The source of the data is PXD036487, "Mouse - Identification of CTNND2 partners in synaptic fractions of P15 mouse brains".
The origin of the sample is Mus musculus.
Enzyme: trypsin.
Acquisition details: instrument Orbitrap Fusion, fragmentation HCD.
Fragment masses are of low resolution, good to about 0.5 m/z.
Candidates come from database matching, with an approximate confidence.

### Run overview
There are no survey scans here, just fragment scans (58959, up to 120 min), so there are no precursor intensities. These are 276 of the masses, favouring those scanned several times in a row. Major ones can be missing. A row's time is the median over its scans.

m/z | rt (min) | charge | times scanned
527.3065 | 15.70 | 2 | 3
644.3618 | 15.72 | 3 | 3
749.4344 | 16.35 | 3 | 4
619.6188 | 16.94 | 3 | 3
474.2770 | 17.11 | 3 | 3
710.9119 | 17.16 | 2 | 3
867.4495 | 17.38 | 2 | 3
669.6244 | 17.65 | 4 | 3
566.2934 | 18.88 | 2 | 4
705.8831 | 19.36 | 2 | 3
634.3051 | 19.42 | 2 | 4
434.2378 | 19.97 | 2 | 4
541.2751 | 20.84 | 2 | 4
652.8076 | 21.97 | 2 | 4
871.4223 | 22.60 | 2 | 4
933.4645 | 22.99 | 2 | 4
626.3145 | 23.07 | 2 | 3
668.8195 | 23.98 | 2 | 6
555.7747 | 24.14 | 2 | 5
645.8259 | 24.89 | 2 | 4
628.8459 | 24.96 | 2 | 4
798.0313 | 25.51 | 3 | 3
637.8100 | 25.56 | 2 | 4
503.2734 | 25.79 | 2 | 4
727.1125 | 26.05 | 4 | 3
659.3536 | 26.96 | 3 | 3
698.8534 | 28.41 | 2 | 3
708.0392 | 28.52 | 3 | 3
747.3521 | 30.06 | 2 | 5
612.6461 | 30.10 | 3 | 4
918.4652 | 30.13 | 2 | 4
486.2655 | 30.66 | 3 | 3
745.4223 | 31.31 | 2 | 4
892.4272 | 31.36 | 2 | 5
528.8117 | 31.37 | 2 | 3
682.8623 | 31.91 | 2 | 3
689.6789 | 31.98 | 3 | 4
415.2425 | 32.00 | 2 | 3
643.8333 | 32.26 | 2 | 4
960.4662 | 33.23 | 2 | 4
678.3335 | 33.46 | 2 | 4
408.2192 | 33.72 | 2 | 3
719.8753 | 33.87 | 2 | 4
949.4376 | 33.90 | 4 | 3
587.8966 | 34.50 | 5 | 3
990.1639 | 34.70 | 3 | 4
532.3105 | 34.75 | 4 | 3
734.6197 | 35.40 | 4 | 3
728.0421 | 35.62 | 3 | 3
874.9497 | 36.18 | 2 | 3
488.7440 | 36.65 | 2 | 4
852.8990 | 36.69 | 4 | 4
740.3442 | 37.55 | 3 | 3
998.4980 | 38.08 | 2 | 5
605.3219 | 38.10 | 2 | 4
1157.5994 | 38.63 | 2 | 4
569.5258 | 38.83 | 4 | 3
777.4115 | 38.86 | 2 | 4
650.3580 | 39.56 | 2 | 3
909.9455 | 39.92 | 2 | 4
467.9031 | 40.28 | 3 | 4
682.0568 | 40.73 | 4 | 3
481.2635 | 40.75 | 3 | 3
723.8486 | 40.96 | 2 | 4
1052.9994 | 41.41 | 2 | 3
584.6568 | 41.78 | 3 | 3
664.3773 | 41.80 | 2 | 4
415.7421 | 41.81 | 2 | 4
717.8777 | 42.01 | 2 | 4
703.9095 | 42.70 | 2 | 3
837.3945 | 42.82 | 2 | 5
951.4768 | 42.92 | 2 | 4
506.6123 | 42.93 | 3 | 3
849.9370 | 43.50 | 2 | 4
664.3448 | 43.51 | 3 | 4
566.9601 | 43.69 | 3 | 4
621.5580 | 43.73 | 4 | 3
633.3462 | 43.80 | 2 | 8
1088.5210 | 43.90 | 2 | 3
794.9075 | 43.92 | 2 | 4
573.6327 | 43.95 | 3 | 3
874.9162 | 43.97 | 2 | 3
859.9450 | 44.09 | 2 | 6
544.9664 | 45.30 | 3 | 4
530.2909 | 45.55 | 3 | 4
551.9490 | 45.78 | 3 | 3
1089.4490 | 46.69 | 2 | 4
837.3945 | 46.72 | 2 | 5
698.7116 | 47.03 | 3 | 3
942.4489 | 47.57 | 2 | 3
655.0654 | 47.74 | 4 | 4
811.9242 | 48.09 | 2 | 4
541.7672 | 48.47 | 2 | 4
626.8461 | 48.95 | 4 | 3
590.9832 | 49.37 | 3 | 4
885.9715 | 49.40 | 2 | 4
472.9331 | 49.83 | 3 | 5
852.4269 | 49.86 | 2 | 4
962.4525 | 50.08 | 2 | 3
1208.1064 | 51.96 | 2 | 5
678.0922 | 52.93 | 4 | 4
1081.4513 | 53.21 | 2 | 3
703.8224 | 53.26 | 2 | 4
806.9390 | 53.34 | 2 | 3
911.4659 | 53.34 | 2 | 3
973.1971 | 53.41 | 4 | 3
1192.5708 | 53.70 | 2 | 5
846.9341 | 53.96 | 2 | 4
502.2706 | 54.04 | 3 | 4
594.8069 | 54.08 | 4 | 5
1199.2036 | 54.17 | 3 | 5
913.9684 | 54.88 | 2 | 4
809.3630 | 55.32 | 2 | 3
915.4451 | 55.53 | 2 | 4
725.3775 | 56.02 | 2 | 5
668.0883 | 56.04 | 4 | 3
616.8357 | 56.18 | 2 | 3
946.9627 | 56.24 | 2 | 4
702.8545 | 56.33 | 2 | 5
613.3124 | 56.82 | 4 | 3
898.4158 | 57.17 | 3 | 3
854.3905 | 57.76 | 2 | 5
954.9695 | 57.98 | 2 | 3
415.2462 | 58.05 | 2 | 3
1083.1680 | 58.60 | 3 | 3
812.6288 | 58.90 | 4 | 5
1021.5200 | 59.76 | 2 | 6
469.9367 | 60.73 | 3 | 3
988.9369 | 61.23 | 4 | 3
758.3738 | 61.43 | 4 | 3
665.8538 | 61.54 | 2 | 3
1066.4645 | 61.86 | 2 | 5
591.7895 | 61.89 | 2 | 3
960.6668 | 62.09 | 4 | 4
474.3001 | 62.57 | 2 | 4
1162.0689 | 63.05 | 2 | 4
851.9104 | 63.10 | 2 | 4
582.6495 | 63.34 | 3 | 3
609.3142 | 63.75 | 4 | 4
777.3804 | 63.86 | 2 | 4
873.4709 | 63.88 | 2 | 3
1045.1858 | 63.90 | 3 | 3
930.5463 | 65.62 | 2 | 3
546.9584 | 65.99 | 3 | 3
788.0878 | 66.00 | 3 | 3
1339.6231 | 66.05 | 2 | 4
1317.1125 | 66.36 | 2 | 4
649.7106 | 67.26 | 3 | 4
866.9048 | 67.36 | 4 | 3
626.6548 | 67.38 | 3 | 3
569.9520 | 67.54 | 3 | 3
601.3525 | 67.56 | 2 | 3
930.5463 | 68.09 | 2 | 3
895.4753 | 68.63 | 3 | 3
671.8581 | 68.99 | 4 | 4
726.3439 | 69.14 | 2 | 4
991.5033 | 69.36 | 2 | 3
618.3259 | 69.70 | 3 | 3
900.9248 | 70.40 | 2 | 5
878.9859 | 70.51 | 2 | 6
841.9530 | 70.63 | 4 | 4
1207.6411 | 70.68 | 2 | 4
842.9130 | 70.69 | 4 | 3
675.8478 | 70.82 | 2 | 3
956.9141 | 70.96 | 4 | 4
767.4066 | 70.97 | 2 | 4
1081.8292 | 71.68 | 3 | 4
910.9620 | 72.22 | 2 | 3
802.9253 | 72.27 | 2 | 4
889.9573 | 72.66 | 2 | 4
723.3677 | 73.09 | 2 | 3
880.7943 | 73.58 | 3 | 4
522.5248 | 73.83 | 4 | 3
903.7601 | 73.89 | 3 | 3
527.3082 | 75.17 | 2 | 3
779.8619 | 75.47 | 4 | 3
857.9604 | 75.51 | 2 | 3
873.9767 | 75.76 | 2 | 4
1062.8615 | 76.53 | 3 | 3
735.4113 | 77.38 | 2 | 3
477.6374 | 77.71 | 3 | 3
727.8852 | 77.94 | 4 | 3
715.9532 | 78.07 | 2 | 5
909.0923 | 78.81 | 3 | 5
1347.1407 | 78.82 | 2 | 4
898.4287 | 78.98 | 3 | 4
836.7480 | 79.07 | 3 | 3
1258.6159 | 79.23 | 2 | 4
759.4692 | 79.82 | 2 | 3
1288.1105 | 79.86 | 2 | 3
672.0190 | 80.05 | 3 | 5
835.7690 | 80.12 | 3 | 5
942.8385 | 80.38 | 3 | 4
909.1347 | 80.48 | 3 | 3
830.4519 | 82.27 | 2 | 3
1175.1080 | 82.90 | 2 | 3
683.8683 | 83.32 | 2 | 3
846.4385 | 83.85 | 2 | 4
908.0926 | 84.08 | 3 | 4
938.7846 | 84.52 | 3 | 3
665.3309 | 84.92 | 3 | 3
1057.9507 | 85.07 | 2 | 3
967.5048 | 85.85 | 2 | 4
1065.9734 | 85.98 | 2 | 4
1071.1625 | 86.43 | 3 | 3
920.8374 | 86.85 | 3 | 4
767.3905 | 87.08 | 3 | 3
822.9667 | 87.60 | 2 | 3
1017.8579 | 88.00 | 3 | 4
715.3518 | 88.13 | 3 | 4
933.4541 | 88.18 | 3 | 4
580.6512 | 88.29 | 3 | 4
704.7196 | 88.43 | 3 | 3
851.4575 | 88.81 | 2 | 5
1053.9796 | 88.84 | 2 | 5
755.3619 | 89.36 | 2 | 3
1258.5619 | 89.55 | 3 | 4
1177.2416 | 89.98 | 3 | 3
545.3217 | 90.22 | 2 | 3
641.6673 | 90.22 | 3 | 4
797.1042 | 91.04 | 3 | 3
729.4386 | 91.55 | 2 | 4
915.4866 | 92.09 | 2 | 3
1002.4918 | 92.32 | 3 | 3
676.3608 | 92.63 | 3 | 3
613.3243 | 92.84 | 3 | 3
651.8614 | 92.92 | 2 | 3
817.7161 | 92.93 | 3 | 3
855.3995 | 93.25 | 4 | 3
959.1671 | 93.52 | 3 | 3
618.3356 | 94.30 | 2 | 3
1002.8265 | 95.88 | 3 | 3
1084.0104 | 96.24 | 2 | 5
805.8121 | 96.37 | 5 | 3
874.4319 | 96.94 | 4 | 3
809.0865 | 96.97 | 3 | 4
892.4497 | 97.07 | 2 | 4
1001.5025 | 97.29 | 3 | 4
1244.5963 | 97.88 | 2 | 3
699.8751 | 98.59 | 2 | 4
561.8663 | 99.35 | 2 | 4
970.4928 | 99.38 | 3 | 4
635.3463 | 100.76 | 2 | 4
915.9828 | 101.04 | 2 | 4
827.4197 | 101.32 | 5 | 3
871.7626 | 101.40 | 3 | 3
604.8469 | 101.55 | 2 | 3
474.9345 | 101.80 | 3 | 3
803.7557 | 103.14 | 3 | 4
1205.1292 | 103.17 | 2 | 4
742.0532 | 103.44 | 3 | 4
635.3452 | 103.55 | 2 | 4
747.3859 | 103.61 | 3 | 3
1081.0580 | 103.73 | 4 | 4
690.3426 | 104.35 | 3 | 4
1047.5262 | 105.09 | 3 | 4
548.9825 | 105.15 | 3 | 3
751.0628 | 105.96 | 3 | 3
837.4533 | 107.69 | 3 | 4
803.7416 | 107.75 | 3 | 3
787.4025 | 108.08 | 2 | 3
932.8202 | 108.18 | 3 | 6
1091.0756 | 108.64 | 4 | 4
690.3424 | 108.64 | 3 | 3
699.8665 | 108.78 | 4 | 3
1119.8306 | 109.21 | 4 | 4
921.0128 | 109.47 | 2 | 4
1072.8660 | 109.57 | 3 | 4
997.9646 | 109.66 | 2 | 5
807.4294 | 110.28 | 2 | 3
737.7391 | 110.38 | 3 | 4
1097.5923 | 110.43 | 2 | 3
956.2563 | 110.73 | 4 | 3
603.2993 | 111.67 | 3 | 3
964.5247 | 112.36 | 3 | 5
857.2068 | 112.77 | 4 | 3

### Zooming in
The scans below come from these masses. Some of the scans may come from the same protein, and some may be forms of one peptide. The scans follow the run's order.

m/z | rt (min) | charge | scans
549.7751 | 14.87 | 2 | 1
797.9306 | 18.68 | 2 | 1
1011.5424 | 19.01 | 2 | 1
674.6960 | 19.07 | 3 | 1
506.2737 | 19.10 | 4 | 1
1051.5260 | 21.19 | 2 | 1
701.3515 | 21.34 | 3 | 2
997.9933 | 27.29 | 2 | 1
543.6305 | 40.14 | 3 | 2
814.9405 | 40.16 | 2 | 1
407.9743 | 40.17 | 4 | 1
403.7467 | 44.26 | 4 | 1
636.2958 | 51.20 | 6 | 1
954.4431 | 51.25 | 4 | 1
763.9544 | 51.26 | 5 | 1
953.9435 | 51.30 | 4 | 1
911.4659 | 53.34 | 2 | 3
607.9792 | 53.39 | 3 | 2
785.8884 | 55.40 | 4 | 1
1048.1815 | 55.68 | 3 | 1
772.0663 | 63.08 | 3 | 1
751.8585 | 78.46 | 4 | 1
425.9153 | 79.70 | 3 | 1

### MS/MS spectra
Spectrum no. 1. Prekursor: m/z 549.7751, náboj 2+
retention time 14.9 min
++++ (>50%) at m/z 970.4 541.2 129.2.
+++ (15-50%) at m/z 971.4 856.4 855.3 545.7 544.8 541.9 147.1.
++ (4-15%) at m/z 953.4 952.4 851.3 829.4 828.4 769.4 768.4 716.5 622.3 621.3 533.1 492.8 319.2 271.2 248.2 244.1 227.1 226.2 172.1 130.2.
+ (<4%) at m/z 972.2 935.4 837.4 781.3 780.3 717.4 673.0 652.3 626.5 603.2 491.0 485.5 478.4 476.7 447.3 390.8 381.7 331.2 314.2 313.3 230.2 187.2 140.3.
Matched peaks: [(147.1, "y1 +K"), (248.2, "y2 +T"), (319.2, "y3 +A"), (447.3, "y4 +Q"), (621.3, "y6 +SS"), (768.4, "y7 +F"), (855.3, "y8 +S"), (970.4, "y9 +D"), (244.1, "b2 +KD"), (331.2, "b3 +S"), (652.3, "b6 +FSS"), (780.3, "b7 +Q"), (851.3, "b8 +A"), (952.4, "b9 +T"), (129.2, "y1-H2O"), (837.4, "y8-H2O"), (226.2, "b2-H2O"), (935.4, "b9-NH3"), (541.2, "p-H2O^2"), (622.3, "y6 iso1"), (769.4, "y7 iso1"), (781.3, "b7 iso1"), (856.4, "y8 iso1"), (971.4, "y9 iso1")]
Best candidate: KDSFSSQATK
ID confidence: secure

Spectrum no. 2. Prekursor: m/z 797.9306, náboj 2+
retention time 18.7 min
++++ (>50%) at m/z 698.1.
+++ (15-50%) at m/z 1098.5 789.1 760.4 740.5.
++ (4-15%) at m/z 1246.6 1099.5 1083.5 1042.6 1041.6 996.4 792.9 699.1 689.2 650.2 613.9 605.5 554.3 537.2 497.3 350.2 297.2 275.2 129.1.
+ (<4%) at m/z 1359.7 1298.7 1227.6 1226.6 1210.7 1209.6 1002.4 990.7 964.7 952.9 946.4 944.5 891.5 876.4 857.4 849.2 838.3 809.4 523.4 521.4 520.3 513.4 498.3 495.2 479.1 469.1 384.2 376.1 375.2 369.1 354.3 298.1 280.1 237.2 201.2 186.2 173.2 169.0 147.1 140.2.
Matched peaks: [(147.1, "y1 +K"), (275.2, "y2 +K"), (520.3, "y5 +SSA"), (944.5, "y9"), (1041.6, "y10 +P"), (521.4, "y10^2"), (1098.5, "y11 +G"), (1226.6, "y12 +Q"), (613.9, "y12^2"), (698.1, "y14^2 +PA"), (369.1, "b4"), (497.3, "b5 +Q"), (554.3, "b6 +G"), (876.4, "b9 +PPQ"), (129.1, "y1-H2O"), (1209.6, "y12-NH3"), (280.1, "b3-H2O"), (537.2, "b6-NH3"), (173.2, "a2"), (789.1, "p-H2O^2"), (498.3, "b5 iso1"), (1042.6, "y10 iso1"), (1099.5, "y11 iso1"), (1210.7, "y12-NH3 iso1"), (1227.6, "y12 iso1")]
Best candidate: LSPAQGPPQAQSSAKK
ID confidence: secure

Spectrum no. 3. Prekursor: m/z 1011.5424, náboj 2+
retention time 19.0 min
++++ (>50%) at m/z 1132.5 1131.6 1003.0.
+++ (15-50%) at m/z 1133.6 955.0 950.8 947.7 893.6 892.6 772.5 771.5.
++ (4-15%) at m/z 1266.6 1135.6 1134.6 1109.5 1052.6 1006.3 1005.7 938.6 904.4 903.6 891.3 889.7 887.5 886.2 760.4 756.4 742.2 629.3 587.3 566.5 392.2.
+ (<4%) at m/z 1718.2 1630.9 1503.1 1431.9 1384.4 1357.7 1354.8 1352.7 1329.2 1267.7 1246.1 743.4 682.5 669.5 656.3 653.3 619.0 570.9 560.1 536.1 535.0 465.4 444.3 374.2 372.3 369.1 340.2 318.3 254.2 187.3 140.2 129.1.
Matched peaks: [(392.2, "y4"), (1266.6, "y13"), (904.4, "y18^2"), (947.7, "y19^2 +S"), (669.5, "b6"), (756.4, "b7 +S"), (1052.6, "b10 +PAQ"), (1109.5, "b11 +G"), (1431.9, "b14 +PPQ"), (1630.9, "b16 +AQ"), (129.1, "y1-H2O"), (372.3, "a4"), (938.6, "b19^2 or y19-H2O^2"), (1003.0, "p-H2O^2"), (1267.7, "y13 iso1")]
Best candidate: KSPSRLSPAQGPPQAQSSAK
ID confidence: secure

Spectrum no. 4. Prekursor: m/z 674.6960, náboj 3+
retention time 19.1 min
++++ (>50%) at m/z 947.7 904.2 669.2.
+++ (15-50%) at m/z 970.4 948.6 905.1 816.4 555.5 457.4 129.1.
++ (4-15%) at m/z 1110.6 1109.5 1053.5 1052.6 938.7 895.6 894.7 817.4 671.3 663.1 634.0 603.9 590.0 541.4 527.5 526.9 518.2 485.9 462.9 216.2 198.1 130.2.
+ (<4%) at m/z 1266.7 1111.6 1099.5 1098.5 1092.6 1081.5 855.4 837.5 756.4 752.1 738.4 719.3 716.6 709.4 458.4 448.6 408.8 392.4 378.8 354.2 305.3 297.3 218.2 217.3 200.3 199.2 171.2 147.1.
The same neutral mass as scan 3, in a different charge state and at about the same time. Recurring here: that scan's b7, b10, b11, y13, y18^2 and y19^2.
Matched peaks: [(147.1, "y1 +K"), (218.2, "y2 +A"), (305.3, "y3 +S"), (719.3, "y7"), (816.4, "y8 +P"), (408.8, "y8^2"), (457.4, "y9^2 +P"), (970.4, "y10 +G"), (485.9, "y10^2"), (1098.5, "y11 +Q"), (1266.7, "y13 +PA"), (634.0, "y13^2"), (855.4, "y17^2"), (904.2, "y18^2 +P"), (947.7, "y19^2 +S"), (216.2, "b2 +KS"), (756.4, "b7"), (378.8, "b7^2"), (462.9, "b9^2 +PA"), (1052.6, "b10 +Q"), (526.9, "b10^2"), (1109.5, "b11 +G"), (555.5, "b11^2"), (603.9, "b12^2 +P"), (716.6, "b14^2 +PQ"), (129.1, "y1-H2O"), (198.1, "b2-H2O"), (1092.6, "b11-NH3"), (938.7, "b19^2 or y19-H2O^2"), (817.4, "y8 iso1"), (1053.5, "b10 iso1"), (1099.5, "y11 iso1"), (1110.6, "b11 iso1")]
Best candidate: KSPSRLSPAQGPPQAQSSAK
ID confidence: secure

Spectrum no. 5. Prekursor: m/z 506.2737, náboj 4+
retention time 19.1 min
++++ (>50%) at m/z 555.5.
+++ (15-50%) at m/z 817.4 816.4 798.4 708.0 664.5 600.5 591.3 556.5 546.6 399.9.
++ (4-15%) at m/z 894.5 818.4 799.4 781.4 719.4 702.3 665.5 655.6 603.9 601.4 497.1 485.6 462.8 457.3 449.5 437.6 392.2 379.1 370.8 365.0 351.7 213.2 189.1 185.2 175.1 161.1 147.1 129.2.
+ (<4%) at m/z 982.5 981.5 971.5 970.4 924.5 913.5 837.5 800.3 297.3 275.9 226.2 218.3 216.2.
Same neutral mass as scan 4, at another charge and at about the same time. Recurring here: scan 4's b12^2, y1, y2, y7, y8, y9^2, y10 and y10^2.
Matched peaks: [(147.1, "y1 +K"), (218.3, "y2 +A"), (392.2, "y4 +SS"), (591.3, "y6 +AQ"), (719.4, "y7 +Q"), (816.4, "y8 +P"), (913.5, "y9 +P"), (457.3, "y9^2"), (970.4, "y10 +G"), (485.6, "y10^2"), (216.2, "b2 +KS"), (924.5, "b9"), (462.8, "b9^2"), (555.5, "b11^2 +QG"), (370.8, "b11^3"), (603.9, "b12^2 +P"), (129.2, "y1-H2O"), (702.3, "y7-NH3"), (798.4, "y8-H2O"), (817.4, "y8 iso1"), (971.5, "y10 iso1")]
Best candidate: KSPSRLSPAQGPPQAQSSAK
ID confidence: secure

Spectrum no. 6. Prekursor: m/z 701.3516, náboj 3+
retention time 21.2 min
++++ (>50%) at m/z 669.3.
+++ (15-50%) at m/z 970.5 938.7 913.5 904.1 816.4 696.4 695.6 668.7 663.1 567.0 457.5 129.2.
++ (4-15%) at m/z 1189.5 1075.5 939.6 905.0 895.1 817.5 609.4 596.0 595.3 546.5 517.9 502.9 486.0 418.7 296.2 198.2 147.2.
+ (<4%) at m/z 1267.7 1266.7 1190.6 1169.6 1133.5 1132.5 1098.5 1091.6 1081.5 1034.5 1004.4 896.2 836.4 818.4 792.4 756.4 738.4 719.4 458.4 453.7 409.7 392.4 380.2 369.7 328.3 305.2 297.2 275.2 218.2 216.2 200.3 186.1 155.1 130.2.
Matched peaks: no assignments
Best candidate: unidentified

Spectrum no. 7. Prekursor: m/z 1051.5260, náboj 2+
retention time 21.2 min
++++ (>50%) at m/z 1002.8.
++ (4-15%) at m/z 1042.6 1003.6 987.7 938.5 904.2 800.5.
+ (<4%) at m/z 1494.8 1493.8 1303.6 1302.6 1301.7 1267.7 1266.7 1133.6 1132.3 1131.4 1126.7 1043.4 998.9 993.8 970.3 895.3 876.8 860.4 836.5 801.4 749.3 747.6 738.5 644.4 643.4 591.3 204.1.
Matched peaks: [(904.2, "y18^2"), (938.5, "y19-H3PO4^2"), (738.5, "b7-H3PO4"), (643.4, "b13-H3PO4^2"), (1493.8, "b14-H2O"), (747.6, "b14-H2O^2"), (1002.8, "p-H3PO4^2"), (1042.6, "p-H2O^2")]
Best candidate: KS[+79.9663]PSRLSPAQGPPQAQSSAK
ID confidence: favoured

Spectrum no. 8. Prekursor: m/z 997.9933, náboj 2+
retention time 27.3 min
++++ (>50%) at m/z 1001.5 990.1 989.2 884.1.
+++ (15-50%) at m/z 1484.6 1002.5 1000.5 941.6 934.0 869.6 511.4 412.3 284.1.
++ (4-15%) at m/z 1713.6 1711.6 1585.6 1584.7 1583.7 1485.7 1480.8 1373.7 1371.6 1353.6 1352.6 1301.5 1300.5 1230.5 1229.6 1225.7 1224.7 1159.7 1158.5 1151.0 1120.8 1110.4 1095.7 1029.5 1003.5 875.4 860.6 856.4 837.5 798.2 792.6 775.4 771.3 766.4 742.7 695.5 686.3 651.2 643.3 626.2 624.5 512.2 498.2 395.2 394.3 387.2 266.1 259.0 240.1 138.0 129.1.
Matched peaks: [(284.1, "y2 +HK"), (412.3, "y3 +Q"), (511.4, "y4 +V"), (624.5, "y5 +L"), (695.5, "y6 +A"), (766.4, "y7 +A"), (837.5, "y8 +A"), (1095.7, "y10 +EE"), (1224.7, "y11 +E"), (1352.6, "y12 +Q"), (1480.8, "y13 +Q"), (869.6, "y15^2 +EQ"), (934.0, "y16^2 +E"), (387.2, "b3 +KEE"), (643.3, "b5 +QQ"), (771.3, "b6 +Q"), (1029.5, "b8 +EE"), (1158.5, "b9 +E"), (1229.6, "b10 +A"), (1300.5, "b11 +A"), (1371.6, "b12 +A"), (686.3, "b12^2"), (1484.6, "b13 +L"), (1583.7, "b14 +V"), (792.6, "b14^2"), (1711.6, "b15 +Q"), (856.4, "b15^2"), (129.1, "y1-H2O"), (266.1, "y2-H2O"), (394.3, "y3-H2O"), (395.2, "y3-NH3"), (860.6, "y15-H2O^2"), (240.1, "b2-H2O"), (498.2, "b4-NH3"), (626.2, "b5-NH3"), (1001.5, "a8"), (989.2, "p-H2O^2"), (512.2, "y4 iso1"), (1159.7, "b9 iso1"), (1301.5, "b11 iso1"), (1485.7, "b13 iso1"), (1584.7, "b14 iso1")]
Best candidate: KEEQQQEEEAAALVQHK
ID confidence: secure

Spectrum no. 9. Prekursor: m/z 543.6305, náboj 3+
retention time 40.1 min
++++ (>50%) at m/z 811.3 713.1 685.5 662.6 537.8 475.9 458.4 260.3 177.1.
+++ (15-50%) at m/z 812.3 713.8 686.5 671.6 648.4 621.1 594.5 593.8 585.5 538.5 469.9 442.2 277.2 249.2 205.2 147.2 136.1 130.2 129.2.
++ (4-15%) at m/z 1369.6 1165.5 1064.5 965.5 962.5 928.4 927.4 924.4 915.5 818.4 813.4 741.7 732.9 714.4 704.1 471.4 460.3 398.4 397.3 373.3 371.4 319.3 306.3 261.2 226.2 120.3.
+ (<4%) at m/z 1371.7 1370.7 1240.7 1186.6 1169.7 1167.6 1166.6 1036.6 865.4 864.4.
Matched peaks: [(147.2, "y1 +K"), (260.3, "y2 +I"), (460.3, "y4 +AE"), (1186.6, "y10"), (593.8, "y10^2"), (662.6, "y11^2 +H"), (442.2, "y11^3"), (713.1, "y12^2 +T"), (475.9, "y12^3"), (205.2, "b2 +GF"), (306.3, "b3 +T"), (471.4, "b8^2"), (1169.7, "b10 +LD"), (585.5, "b10^2"), (1240.7, "b11 +A"), (621.1, "b11^2"), (1369.6, "b12 +E"), (685.5, "b12^2"), (129.2, "y1-H2O"), (371.4, "y3-H2O"), (671.6, "y6-NH3"), (704.1, "y12-H2O^2"), (1036.6, "b9-H2O"), (732.9, "b13-H2O^2"), (177.1, "a2"), (319.3, "y8-H2O^3 or y8-NH3^3"), (537.8, "p-H2O^3"), (120.3, "imm F"), (1370.7, "b12 iso1")]
Best candidate: GFTHTLRQLDAEIK
ID confidence: secure

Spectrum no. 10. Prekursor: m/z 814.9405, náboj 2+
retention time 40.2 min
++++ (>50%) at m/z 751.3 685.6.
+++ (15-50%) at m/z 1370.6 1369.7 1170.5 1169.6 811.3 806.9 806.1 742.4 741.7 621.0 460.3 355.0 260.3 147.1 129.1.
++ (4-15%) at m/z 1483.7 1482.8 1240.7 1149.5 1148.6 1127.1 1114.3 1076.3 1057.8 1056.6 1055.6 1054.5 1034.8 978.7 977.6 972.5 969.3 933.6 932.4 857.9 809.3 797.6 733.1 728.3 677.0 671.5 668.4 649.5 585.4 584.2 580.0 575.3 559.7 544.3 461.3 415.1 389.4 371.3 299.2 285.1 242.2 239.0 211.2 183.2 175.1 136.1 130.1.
Same neutral mass as scan 9, in a different charge state and at about the same time. Shared peaks include that scan's b10, b11, b11^2, b12, b12^2, y1, y2 and y4.
Matched peaks: [(147.1, "y1 +K"), (260.3, "y2 +I"), (389.4, "y3 +E"), (460.3, "y4 +A"), (575.3, "y5 +D"), (972.5, "y8 +RQL"), (544.3, "b5"), (1054.5, "b9"), (1169.6, "b10 +D"), (1240.7, "b11 +A"), (621.0, "b11^2"), (1369.7, "b12 +E"), (685.6, "b12^2"), (1482.8, "b13 +I"), (742.4, "b13^2"), (129.1, "y1-H2O"), (242.2, "y2-H2O"), (371.3, "y3-H2O"), (415.1, "a4"), (806.1, "p-H2O^2"), (461.3, "y4 iso1"), (1055.6, "b9 iso1"), (1170.5, "b10 iso1"), (1370.6, "b12 iso1"), (1483.7, "b13 iso1")]
Best candidate: GFTHTLRQLDAEIK
ID confidence: secure

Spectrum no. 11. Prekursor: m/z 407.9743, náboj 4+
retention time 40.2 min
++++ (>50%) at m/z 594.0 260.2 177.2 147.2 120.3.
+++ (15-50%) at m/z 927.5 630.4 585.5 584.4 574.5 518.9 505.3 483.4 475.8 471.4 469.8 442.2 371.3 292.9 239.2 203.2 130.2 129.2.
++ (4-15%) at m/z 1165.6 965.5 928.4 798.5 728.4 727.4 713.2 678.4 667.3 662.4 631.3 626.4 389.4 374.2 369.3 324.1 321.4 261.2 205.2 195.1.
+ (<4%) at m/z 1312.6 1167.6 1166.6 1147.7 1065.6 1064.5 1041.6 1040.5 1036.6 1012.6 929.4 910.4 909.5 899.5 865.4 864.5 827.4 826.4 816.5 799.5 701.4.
The same neutral mass as scan 9, at another charge and at about the same time. Shared peaks include that scan's b8^2, y1, y2, y10^2, y11^2, y11^3, y12^2 and y12^3.
Matched peaks: [(147.2, "y1 +K"), (260.2, "y2 +I"), (389.4, "y3 +E"), (195.1, "y3^2"), (816.5, "y7"), (594.0, "y10^2 +TLR"), (662.4, "y11^2 +H"), (442.2, "y11^3"), (713.2, "y12^2 +T"), (475.8, "y12^3"), (205.2, "b2 +GF"), (471.4, "b8^2"), (129.2, "y1-H2O"), (371.3, "y3-H2O"), (798.5, "y7-H2O"), (1036.6, "b9-H2O"), (177.2, "a2"), (518.9, "b9-H2O^2 or y13-H2O^3"), (120.3, "imm F")]
Best candidate: GFTHTLRQLDAEIK
ID confidence: secure

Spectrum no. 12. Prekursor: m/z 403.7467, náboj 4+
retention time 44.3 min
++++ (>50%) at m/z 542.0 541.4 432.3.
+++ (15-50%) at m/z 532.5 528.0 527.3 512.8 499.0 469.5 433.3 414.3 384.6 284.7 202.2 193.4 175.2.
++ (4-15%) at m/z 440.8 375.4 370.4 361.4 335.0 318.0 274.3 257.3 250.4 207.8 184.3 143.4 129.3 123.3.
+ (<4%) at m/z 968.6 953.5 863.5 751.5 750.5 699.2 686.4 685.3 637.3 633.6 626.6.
Matched peaks: [(175.2, "y1 +R"), (274.3, "y2 +V"), (375.4, "y3 +T"), (432.3, "y4 +G"), (384.6, "b6^2"), (440.8, "b7^2 +L"), (469.5, "b8^2 +G"), (512.8, "b9^2 +S"), (361.4, "b10^3 +G"), (527.3, "y11-H2O^2"), (637.3, "b5-NH3"), (750.5, "b6-NH3"), (532.5, "b10-H2O^2"), (129.3, "a1"), (257.3, "y2-NH3 or y5-H2O^2"), (414.3, "y4-H2O or y9-H2O^2"), (541.4, "b4 or b10^2"), (433.3, "y4 iso1")]
Best candidate: RDRLLLLGSGVGTVR
ID confidence: secure

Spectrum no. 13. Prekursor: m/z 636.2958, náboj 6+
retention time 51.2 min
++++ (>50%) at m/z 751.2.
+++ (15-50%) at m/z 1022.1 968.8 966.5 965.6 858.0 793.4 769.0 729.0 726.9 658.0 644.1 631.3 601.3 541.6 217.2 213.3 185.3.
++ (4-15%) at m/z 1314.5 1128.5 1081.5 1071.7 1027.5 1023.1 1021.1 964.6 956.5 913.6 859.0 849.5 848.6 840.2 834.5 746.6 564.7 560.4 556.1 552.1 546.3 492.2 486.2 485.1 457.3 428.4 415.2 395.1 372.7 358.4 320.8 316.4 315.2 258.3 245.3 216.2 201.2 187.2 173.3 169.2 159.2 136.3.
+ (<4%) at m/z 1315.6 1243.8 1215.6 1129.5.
Matched peaks: [(415.2, "y3 +HCR"), (546.3, "y4 +M"), (729.0, "y12^2"), (793.4, "y13^2 +E"), (858.0, "y14^2 +E"), (965.6, "y16^2 +SQ"), (1022.1, "y17^2 +L"), (1071.7, "y18^2 +V"), (1128.5, "y19^2 +I"), (187.2, "b2 +VS"), (1314.5, "b13"), (658.0, "b13^2"), (169.2, "b2-H2O"), (159.2, "a2"), (136.3, "imm Y"), (1315.6, "b13 iso1")]
Best candidate: VSTAGSEGDRPEQPFIVLSQEEYGEHHSSIMHCR
ID confidence: probable

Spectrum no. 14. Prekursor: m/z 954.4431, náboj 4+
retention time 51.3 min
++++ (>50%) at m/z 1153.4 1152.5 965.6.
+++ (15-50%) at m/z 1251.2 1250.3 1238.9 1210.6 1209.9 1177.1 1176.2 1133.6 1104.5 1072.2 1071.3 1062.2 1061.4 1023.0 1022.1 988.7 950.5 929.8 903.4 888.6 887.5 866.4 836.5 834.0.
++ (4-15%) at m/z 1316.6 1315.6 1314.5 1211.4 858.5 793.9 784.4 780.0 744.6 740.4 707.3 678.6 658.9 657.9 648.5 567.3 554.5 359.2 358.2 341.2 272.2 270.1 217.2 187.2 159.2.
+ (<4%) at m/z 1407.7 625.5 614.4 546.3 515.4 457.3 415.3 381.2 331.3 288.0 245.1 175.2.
Matched peaks: [(175.2, "y1 +R"), (415.3, "y3 +HC"), (546.3, "y4 +M"), (554.5, "y9^2"), (965.6, "y16^2"), (1022.1, "y17^2 +L"), (1071.3, "y18^2 +V"), (1250.3, "y21^2 +PFI"), (834.0, "y21^3"), (1061.4, "y27^3"), (1104.5, "y28^3 +E"), (1152.5, "y30^3 +GS"), (1176.2, "y31^3 +A"), (1209.9, "y32^3 +T"), (1238.9, "y33^3 +S"), (187.2, "b2 +VS"), (288.0, "b3 +T"), (359.2, "b4 +A"), (1314.5, "b13"), (657.9, "b13^2"), (780.0, "b15^2 +PF"), (836.5, "b16^2 +I"), (270.1, "b3-H2O"), (341.2, "b4-H2O"), (614.4, "b7-H2O"), (159.2, "a2"), (331.3, "a4"), (1133.6, "b31^3 or y29^3"), (1315.6, "b13 iso1")]
Best candidate: VSTAGSEGDRPEQPFIVLSQEEYGEHHSSIMHCR picked at isotope +2
ID confidence: secure

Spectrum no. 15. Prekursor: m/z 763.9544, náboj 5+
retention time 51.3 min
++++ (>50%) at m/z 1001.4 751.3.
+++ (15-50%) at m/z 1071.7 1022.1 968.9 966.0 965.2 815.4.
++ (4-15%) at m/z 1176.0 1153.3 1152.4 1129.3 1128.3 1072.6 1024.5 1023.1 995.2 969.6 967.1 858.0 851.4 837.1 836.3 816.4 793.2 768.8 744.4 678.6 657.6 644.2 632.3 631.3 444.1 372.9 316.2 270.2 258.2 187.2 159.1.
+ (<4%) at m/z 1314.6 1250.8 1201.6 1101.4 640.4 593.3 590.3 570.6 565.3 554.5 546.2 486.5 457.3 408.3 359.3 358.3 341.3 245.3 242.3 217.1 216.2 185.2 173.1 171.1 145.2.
Matched peaks: [(546.2, "y4"), (858.0, "y14^2"), (1022.1, "y17^2 +LSQ"), (1071.7, "y18^2 +V"), (1128.3, "y19^2 +I"), (1201.6, "y20^2 +F"), (187.2, "b2 +VS"), (1314.6, "b13"), (815.4, "y7-H2O"), (270.2, "b3-H2O"), (159.1, "a2"), (816.4, "y7-H2O iso1")]
Best candidate: VSTAGSEGDRPEQPFIVLSQEEYGEHHSSIMHCR picked at isotope +3
ID confidence: probable

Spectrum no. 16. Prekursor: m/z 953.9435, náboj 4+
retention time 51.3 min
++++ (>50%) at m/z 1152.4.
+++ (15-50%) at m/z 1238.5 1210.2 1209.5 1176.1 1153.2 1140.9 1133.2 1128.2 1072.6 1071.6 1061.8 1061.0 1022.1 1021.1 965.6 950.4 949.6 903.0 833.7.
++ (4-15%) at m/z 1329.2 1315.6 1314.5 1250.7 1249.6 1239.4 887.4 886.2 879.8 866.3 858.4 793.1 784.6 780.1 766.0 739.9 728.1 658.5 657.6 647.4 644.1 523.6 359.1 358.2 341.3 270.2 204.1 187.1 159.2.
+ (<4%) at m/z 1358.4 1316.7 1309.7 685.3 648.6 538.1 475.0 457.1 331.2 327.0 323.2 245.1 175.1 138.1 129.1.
Same neutral mass as scan 13, at another charge and at about the same time. Shared peaks include scan 13's b2, b13, y16^2, y17^2, y18^2 and y19^2.
Matched peaks: [(175.1, "y1 +R"), (647.4, "y11^2"), (965.6, "y16^2"), (1022.1, "y17^2 +L"), (1071.6, "y18^2 +V"), (1128.2, "y19^2 +I"), (1133.2, "y29^3"), (1152.4, "y30^3 +G"), (1176.1, "y31^3 +A"), (1209.5, "y32^3 +T"), (1238.5, "y33^3 +S"), (187.1, "b2 +VS"), (1314.5, "b13"), (780.1, "b15^2 +PF"), (886.2, "b17^2 +IV"), (270.2, "b3-H2O"), (341.3, "b4-H2O"), (159.2, "a2"), (331.2, "a4"), (833.7, "y7 or y21^3"), (949.6, "p-H2O^4")]
Best candidate: VSTAGSEGDRPEQPFIVLSQEEYGEHHSSIMHCR
ID confidence: probable

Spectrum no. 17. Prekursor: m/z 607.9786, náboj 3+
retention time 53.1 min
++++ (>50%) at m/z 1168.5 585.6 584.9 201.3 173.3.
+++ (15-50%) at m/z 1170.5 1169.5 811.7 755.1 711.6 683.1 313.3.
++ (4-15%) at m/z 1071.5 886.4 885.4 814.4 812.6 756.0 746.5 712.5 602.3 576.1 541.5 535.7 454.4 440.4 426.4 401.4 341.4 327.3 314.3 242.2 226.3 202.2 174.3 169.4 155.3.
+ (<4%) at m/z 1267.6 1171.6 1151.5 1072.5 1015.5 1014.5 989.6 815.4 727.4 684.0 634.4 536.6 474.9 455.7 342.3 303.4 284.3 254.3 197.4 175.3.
Matched peaks: [(303.4, "y2 +QR"), (541.5, "y4 +TH"), (727.4, "y5 +W"), (814.4, "y6 +S"), (885.4, "y7 +A"), (1014.5, "y8 +E"), (1071.5, "y9 +G"), (1168.5, "y10 +P"), (584.9, "y10^2"), (634.4, "y11^2 +V"), (711.6, "y13^2 +GP"), (474.9, "y13^3"), (755.1, "y14^2 +S"), (811.7, "y15^2 +L"), (201.3, "b2 +SL"), (401.4, "b4 +LS"), (173.3, "a2"), (683.1, "y12^2 or b14-H2O^2"), (602.3, "p-H2O^3"), (815.4, "y6 iso1"), (886.4, "y7 iso1"), (1015.5, "y8 iso1"), (1072.5, "y9 iso1"), (1169.5, "y10 iso1")]
Best candidate: SLLSGPVPGEASWTHQR
ID confidence: secure

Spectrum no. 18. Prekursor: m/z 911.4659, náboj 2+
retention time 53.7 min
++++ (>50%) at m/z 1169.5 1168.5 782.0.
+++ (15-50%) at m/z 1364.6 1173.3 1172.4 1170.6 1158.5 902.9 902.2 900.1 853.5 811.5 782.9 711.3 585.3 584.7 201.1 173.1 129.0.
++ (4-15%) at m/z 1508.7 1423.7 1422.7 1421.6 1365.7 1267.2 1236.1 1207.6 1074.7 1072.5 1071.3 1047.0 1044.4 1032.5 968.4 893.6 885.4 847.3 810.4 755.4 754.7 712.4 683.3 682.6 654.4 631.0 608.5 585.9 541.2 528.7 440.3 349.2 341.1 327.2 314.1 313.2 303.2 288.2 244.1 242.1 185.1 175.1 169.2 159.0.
Same neutral mass as scan 17, in a different charge state. The peaks in common include scan 17's b2, y2, y4, y7, y10, y13^2 and y15^2.
Matched peaks: [(175.1, "y1 +R"), (303.2, "y2 +Q"), (541.2, "y4 +TH"), (885.4, "y7 +ASW"), (1168.5, "y10 +PGE"), (1364.6, "y12 +PV"), (1421.6, "y13 +G"), (711.3, "y13^2"), (1508.7, "y14 +S"), (811.5, "y15^2 +L"), (201.1, "b2 +SL"), (314.1, "b3 +L"), (654.4, "b7"), (173.1, "a2"), (440.3, "y3 or b5-H2O"), (159.0, "imm W"), (1169.5, "y10 iso1"), (1365.7, "y12 iso1"), (1422.7, "y13 iso1")]
Best candidate: SLLSGPVPGEASWTHQR
ID confidence: secure

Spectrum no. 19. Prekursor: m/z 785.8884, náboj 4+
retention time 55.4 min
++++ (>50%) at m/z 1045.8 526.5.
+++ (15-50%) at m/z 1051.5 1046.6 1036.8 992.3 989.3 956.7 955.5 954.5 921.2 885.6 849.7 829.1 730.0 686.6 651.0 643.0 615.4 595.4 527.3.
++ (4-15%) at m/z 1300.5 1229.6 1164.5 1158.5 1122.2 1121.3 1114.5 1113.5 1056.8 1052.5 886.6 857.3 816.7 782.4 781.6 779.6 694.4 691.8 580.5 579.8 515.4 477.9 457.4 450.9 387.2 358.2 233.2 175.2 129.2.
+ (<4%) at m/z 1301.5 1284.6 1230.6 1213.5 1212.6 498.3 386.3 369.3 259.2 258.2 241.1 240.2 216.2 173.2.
Against scan 8, this peptide measures about 1145.55 Da heavier. Shared peaks include scan 8's b3, b5, b9, b10, b11 and b12^2.
Matched peaks: [(175.2, "y1 +R"), (595.4, "y5"), (694.4, "y6 +V"), (857.3, "y7 +Y"), (954.5, "y8 +P"), (477.9, "y8^2"), (1051.5, "y9 +P"), (526.5, "y9^2"), (1164.5, "y10 +L"), (779.6, "y13^2 +QHK"), (829.1, "y14^2 +V"), (885.6, "y15^2 +L"), (921.2, "y16^2 +A"), (956.7, "y17^2 +A"), (992.3, "y18^2 +A"), (1056.8, "y19^2 +E"), (1121.3, "y20^2 +E"), (258.2, "b2 +KE"), (387.2, "b3 +E"), (643.0, "b5 +QQ"), (386.3, "b6^2 +Q"), (450.9, "b7^2 +E"), (1158.5, "b9 +EE"), (579.8, "b9^2"), (1229.6, "b10 +A"), (615.4, "b10^2"), (1300.5, "b11 +A"), (651.0, "b11^2"), (686.6, "b12^2 +A"), (989.3, "b17^2"), (1045.8, "b18^2 +L"), (730.0, "b19^3 +P"), (816.7, "b21^3 +PY"), (849.7, "b22^3 +V"), (240.2, "b2-H2O"), (369.3, "b3-H2O"), (498.3, "b4-NH3"), (1212.6, "b10-NH3"), (1036.8, "b18-H2O^2"), (515.4, "b4 or b8^2"), (781.6, "p-H2O^4"), (955.5, "y8 iso1"), (1052.5, "y9 iso1"), (1230.6, "b10 iso1"), (1301.5, "b11 iso1")]
Best candidate: KEEQQQEEEAAALVQHKLPPYVSSMDR
ID confidence: secure

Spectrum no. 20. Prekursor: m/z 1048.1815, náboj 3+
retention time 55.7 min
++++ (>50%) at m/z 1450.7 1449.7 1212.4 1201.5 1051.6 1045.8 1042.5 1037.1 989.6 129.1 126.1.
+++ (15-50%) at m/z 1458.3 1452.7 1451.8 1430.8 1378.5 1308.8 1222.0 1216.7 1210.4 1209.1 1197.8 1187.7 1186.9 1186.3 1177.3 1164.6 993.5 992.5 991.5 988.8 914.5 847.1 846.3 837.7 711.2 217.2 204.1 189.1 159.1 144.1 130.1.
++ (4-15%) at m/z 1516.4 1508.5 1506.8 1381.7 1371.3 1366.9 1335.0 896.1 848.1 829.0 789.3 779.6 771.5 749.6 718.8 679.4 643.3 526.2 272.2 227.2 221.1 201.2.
Matched peaks: [(1051.6, "y9"), (526.2, "y9^2"), (1164.6, "y10 +L"), (779.6, "y13^2 +QHK"), (829.0, "y14^2 +V"), (1506.8, "y26^2"), (643.3, "b5"), (771.5, "b6 +Q"), (988.8, "b17^2"), (1045.8, "b18^2 +L"), (272.2, "y2-H2O")]
Best candidate: KEEQQQEEEAAALVQHKLPPYVSSMDR picked at isotope +2
ID confidence: outside chance
Not ruled out: KEEQQQEEEAAALVQ[+0.9840]HKLPPYVSSMDR picked at isotope +1, outside chance

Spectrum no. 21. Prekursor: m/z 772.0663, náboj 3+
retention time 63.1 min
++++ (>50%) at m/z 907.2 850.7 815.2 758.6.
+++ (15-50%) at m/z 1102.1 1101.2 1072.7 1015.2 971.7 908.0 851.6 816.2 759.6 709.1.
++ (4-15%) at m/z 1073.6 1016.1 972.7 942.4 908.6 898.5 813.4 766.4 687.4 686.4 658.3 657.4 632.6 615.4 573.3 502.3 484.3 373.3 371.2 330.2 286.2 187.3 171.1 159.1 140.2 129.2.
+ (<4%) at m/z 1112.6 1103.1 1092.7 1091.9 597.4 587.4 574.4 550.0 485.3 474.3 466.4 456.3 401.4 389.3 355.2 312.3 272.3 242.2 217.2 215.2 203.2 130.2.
Matched peaks: [(272.3, "y2 +PR"), (942.4, "y9"), (550.0, "y10^2 +R"), (657.4, "y12^2 +SQ"), (709.1, "y13^2 +C"), (758.6, "y14^2 +V"), (815.2, "y15^2 +L"), (850.7, "y16^2 +A"), (907.2, "y17^2 +L"), (971.7, "y18^2 +E"), (1015.2, "y19^2 +S"), (1072.7, "y20^2 +D"), (1101.2, "y21^2 +G"), (171.1, "b2 +LG"), (286.2, "b3 +D"), (373.3, "b4 +S"), (502.3, "b5 +E"), (615.4, "b6 +L"), (686.4, "b7 +A"), (898.5, "b9 +LV"), (355.2, "b4-H2O"), (484.3, "b5-H2O"), (597.4, "b6-H2O"), (474.3, "a5"), (766.4, "p-H2O^3"), (485.3, "b5-H2O iso1")]
Best candidate: LGDSELALVCSQRPASLSQSPR
ID confidence: secure

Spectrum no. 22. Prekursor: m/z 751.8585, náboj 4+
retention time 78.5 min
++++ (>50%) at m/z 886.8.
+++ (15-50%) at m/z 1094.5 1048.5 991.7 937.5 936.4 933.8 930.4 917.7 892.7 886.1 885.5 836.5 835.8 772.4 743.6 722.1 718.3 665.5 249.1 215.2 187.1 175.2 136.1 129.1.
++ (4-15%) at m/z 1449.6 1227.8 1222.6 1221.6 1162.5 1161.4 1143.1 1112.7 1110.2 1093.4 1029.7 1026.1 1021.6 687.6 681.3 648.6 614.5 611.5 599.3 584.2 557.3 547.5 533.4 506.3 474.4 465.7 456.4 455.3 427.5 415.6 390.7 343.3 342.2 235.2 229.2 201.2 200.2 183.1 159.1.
Matched peaks: [(175.2, "y1 +R"), (474.4, "y4 +PAM"), (718.3, "y6 +PF"), (557.3, "y10^2"), (665.5, "y12^2 +DT"), (722.1, "y13^2 +L"), (835.8, "y15^2 +DI"), (892.7, "y16^2 +L"), (1161.4, "y20^2"), (930.4, "b8"), (465.7, "b8^2"), (1093.4, "b9 +Y"), (547.5, "b9^2"), (1221.6, "b10 +Q"), (611.5, "b10^2"), (1449.6, "b12 +LD"), (1094.5, "y19-H2O^2"), (886.8, "b15-H2O^2"), (235.2, "a2"), (599.3, "a5"), (136.1, "imm Y")]
Best candidate: VYNIHGDMYQLDILDTSGNHPFPAMR
ID confidence: secure

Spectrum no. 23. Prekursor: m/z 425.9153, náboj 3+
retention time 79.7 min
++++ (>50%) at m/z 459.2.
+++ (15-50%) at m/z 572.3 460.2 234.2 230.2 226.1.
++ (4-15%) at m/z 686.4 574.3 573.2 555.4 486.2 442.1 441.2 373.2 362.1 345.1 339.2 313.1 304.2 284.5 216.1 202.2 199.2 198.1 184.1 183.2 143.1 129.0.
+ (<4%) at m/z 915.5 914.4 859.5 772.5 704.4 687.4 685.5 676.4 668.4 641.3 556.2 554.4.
Matched peaks: [(234.2, "y2 +SK"), (362.1, "y3 +Q"), (459.2, "y4 +P"), (230.2, "y4^2"), (572.3, "y5 +L"), (685.5, "y6 +L"), (772.5, "y7 +S"), (859.5, "y8 +S"), (304.2, "b3 +VGF"), (704.4, "b7"), (914.4, "b9 +LP"), (216.1, "y2-H2O"), (345.1, "y3-NH3"), (441.2, "y4-H2O"), (554.4, "y5-H2O"), (555.4, "y5-NH3"), (668.4, "y6-NH3"), (486.2, "b5-H2O"), (686.4, "b7-H2O"), (129.0, "a2 or y1-H2O"), (460.2, "y4 iso1"), (687.4, "b7-H2O iso1"), (915.5, "b9 iso1")]
Best candidate: VGFLSSLLPQSK
ID confidence: secure

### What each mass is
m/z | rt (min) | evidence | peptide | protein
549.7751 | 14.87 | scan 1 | KDSFSSQATK | Wdr91
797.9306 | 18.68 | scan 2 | LSPAQGPPQAQSSAKK | Wdr91
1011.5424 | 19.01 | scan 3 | KSPSRLSPAQGPPQAQSSAK | Wdr91
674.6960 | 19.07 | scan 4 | KSPSRLSPAQGPPQAQSSAK | Wdr91
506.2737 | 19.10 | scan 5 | KSPSRLSPAQGPPQAQSSAK | Wdr91
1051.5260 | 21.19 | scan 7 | KS[+79.9663]PSRLSPAQGPPQAQSSAK (uncertain) | Wdr91, if the peptide is right
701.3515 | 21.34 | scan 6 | unlabelled | -
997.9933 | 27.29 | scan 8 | KEEQQQEEEAAALVQHK | Wdr91
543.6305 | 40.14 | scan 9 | GFTHTLRQLDAEIK | Wdr91
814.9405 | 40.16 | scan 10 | GFTHTLRQLDAEIK | Wdr91
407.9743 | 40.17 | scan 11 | GFTHTLRQLDAEIK | Wdr91
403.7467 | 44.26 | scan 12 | RDRLLLLGSGVGTVR | Wdr91
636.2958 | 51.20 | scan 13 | VSTAGSEGDRPEQPFIVLSQEEYGEHHSSIMHCR | Wdr91
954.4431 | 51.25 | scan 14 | VSTAGSEGDRPEQPFIVLSQEEYGEHHSSIMHCR picked at isotope +2 | Wdr91
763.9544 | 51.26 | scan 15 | VSTAGSEGDRPEQPFIVLSQEEYGEHHSSIMHCR picked at isotope +3 | Wdr91
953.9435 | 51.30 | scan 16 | VSTAGSEGDRPEQPFIVLSQEEYGEHHSSIMHCR | Wdr91
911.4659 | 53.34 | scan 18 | SLLSGPVPGEASWTHQR | Wdr91
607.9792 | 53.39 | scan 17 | SLLSGPVPGEASWTHQR | Wdr91
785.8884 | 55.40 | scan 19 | KEEQQQEEEAAALVQHKLPPYVSSMDR | Wdr91
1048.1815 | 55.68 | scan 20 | KEEQQQEEEAAALVQHKLPPYVSSMDR picked at isotope +2 (only a guess) | Wdr91, if the peptide is right
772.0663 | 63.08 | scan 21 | LGDSELALVCSQRPASLSQSPR | Wdr91
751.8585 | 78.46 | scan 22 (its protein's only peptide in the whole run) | VYNIHGDMYQLDILDTSGNHPFPAMR | Rasd2 (rests on one peptide)
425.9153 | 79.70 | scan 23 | VGFLSSLLPQSK | Wdr91

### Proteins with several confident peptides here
- Scans 1, 2, 3, 4, 5, 8, 9, 10, 11, 12, 13, 14, 15, 16, 17, 18, 19, 21 and 23: 11 peptides of WD repeat-containing protein 91 (Wdr91, Q7TMQ7). These scans cover residues 20-33, 211-301, 314-330, 383-416 and 463-477 of its 748 residues. Scans 7 and 20 may belong here too.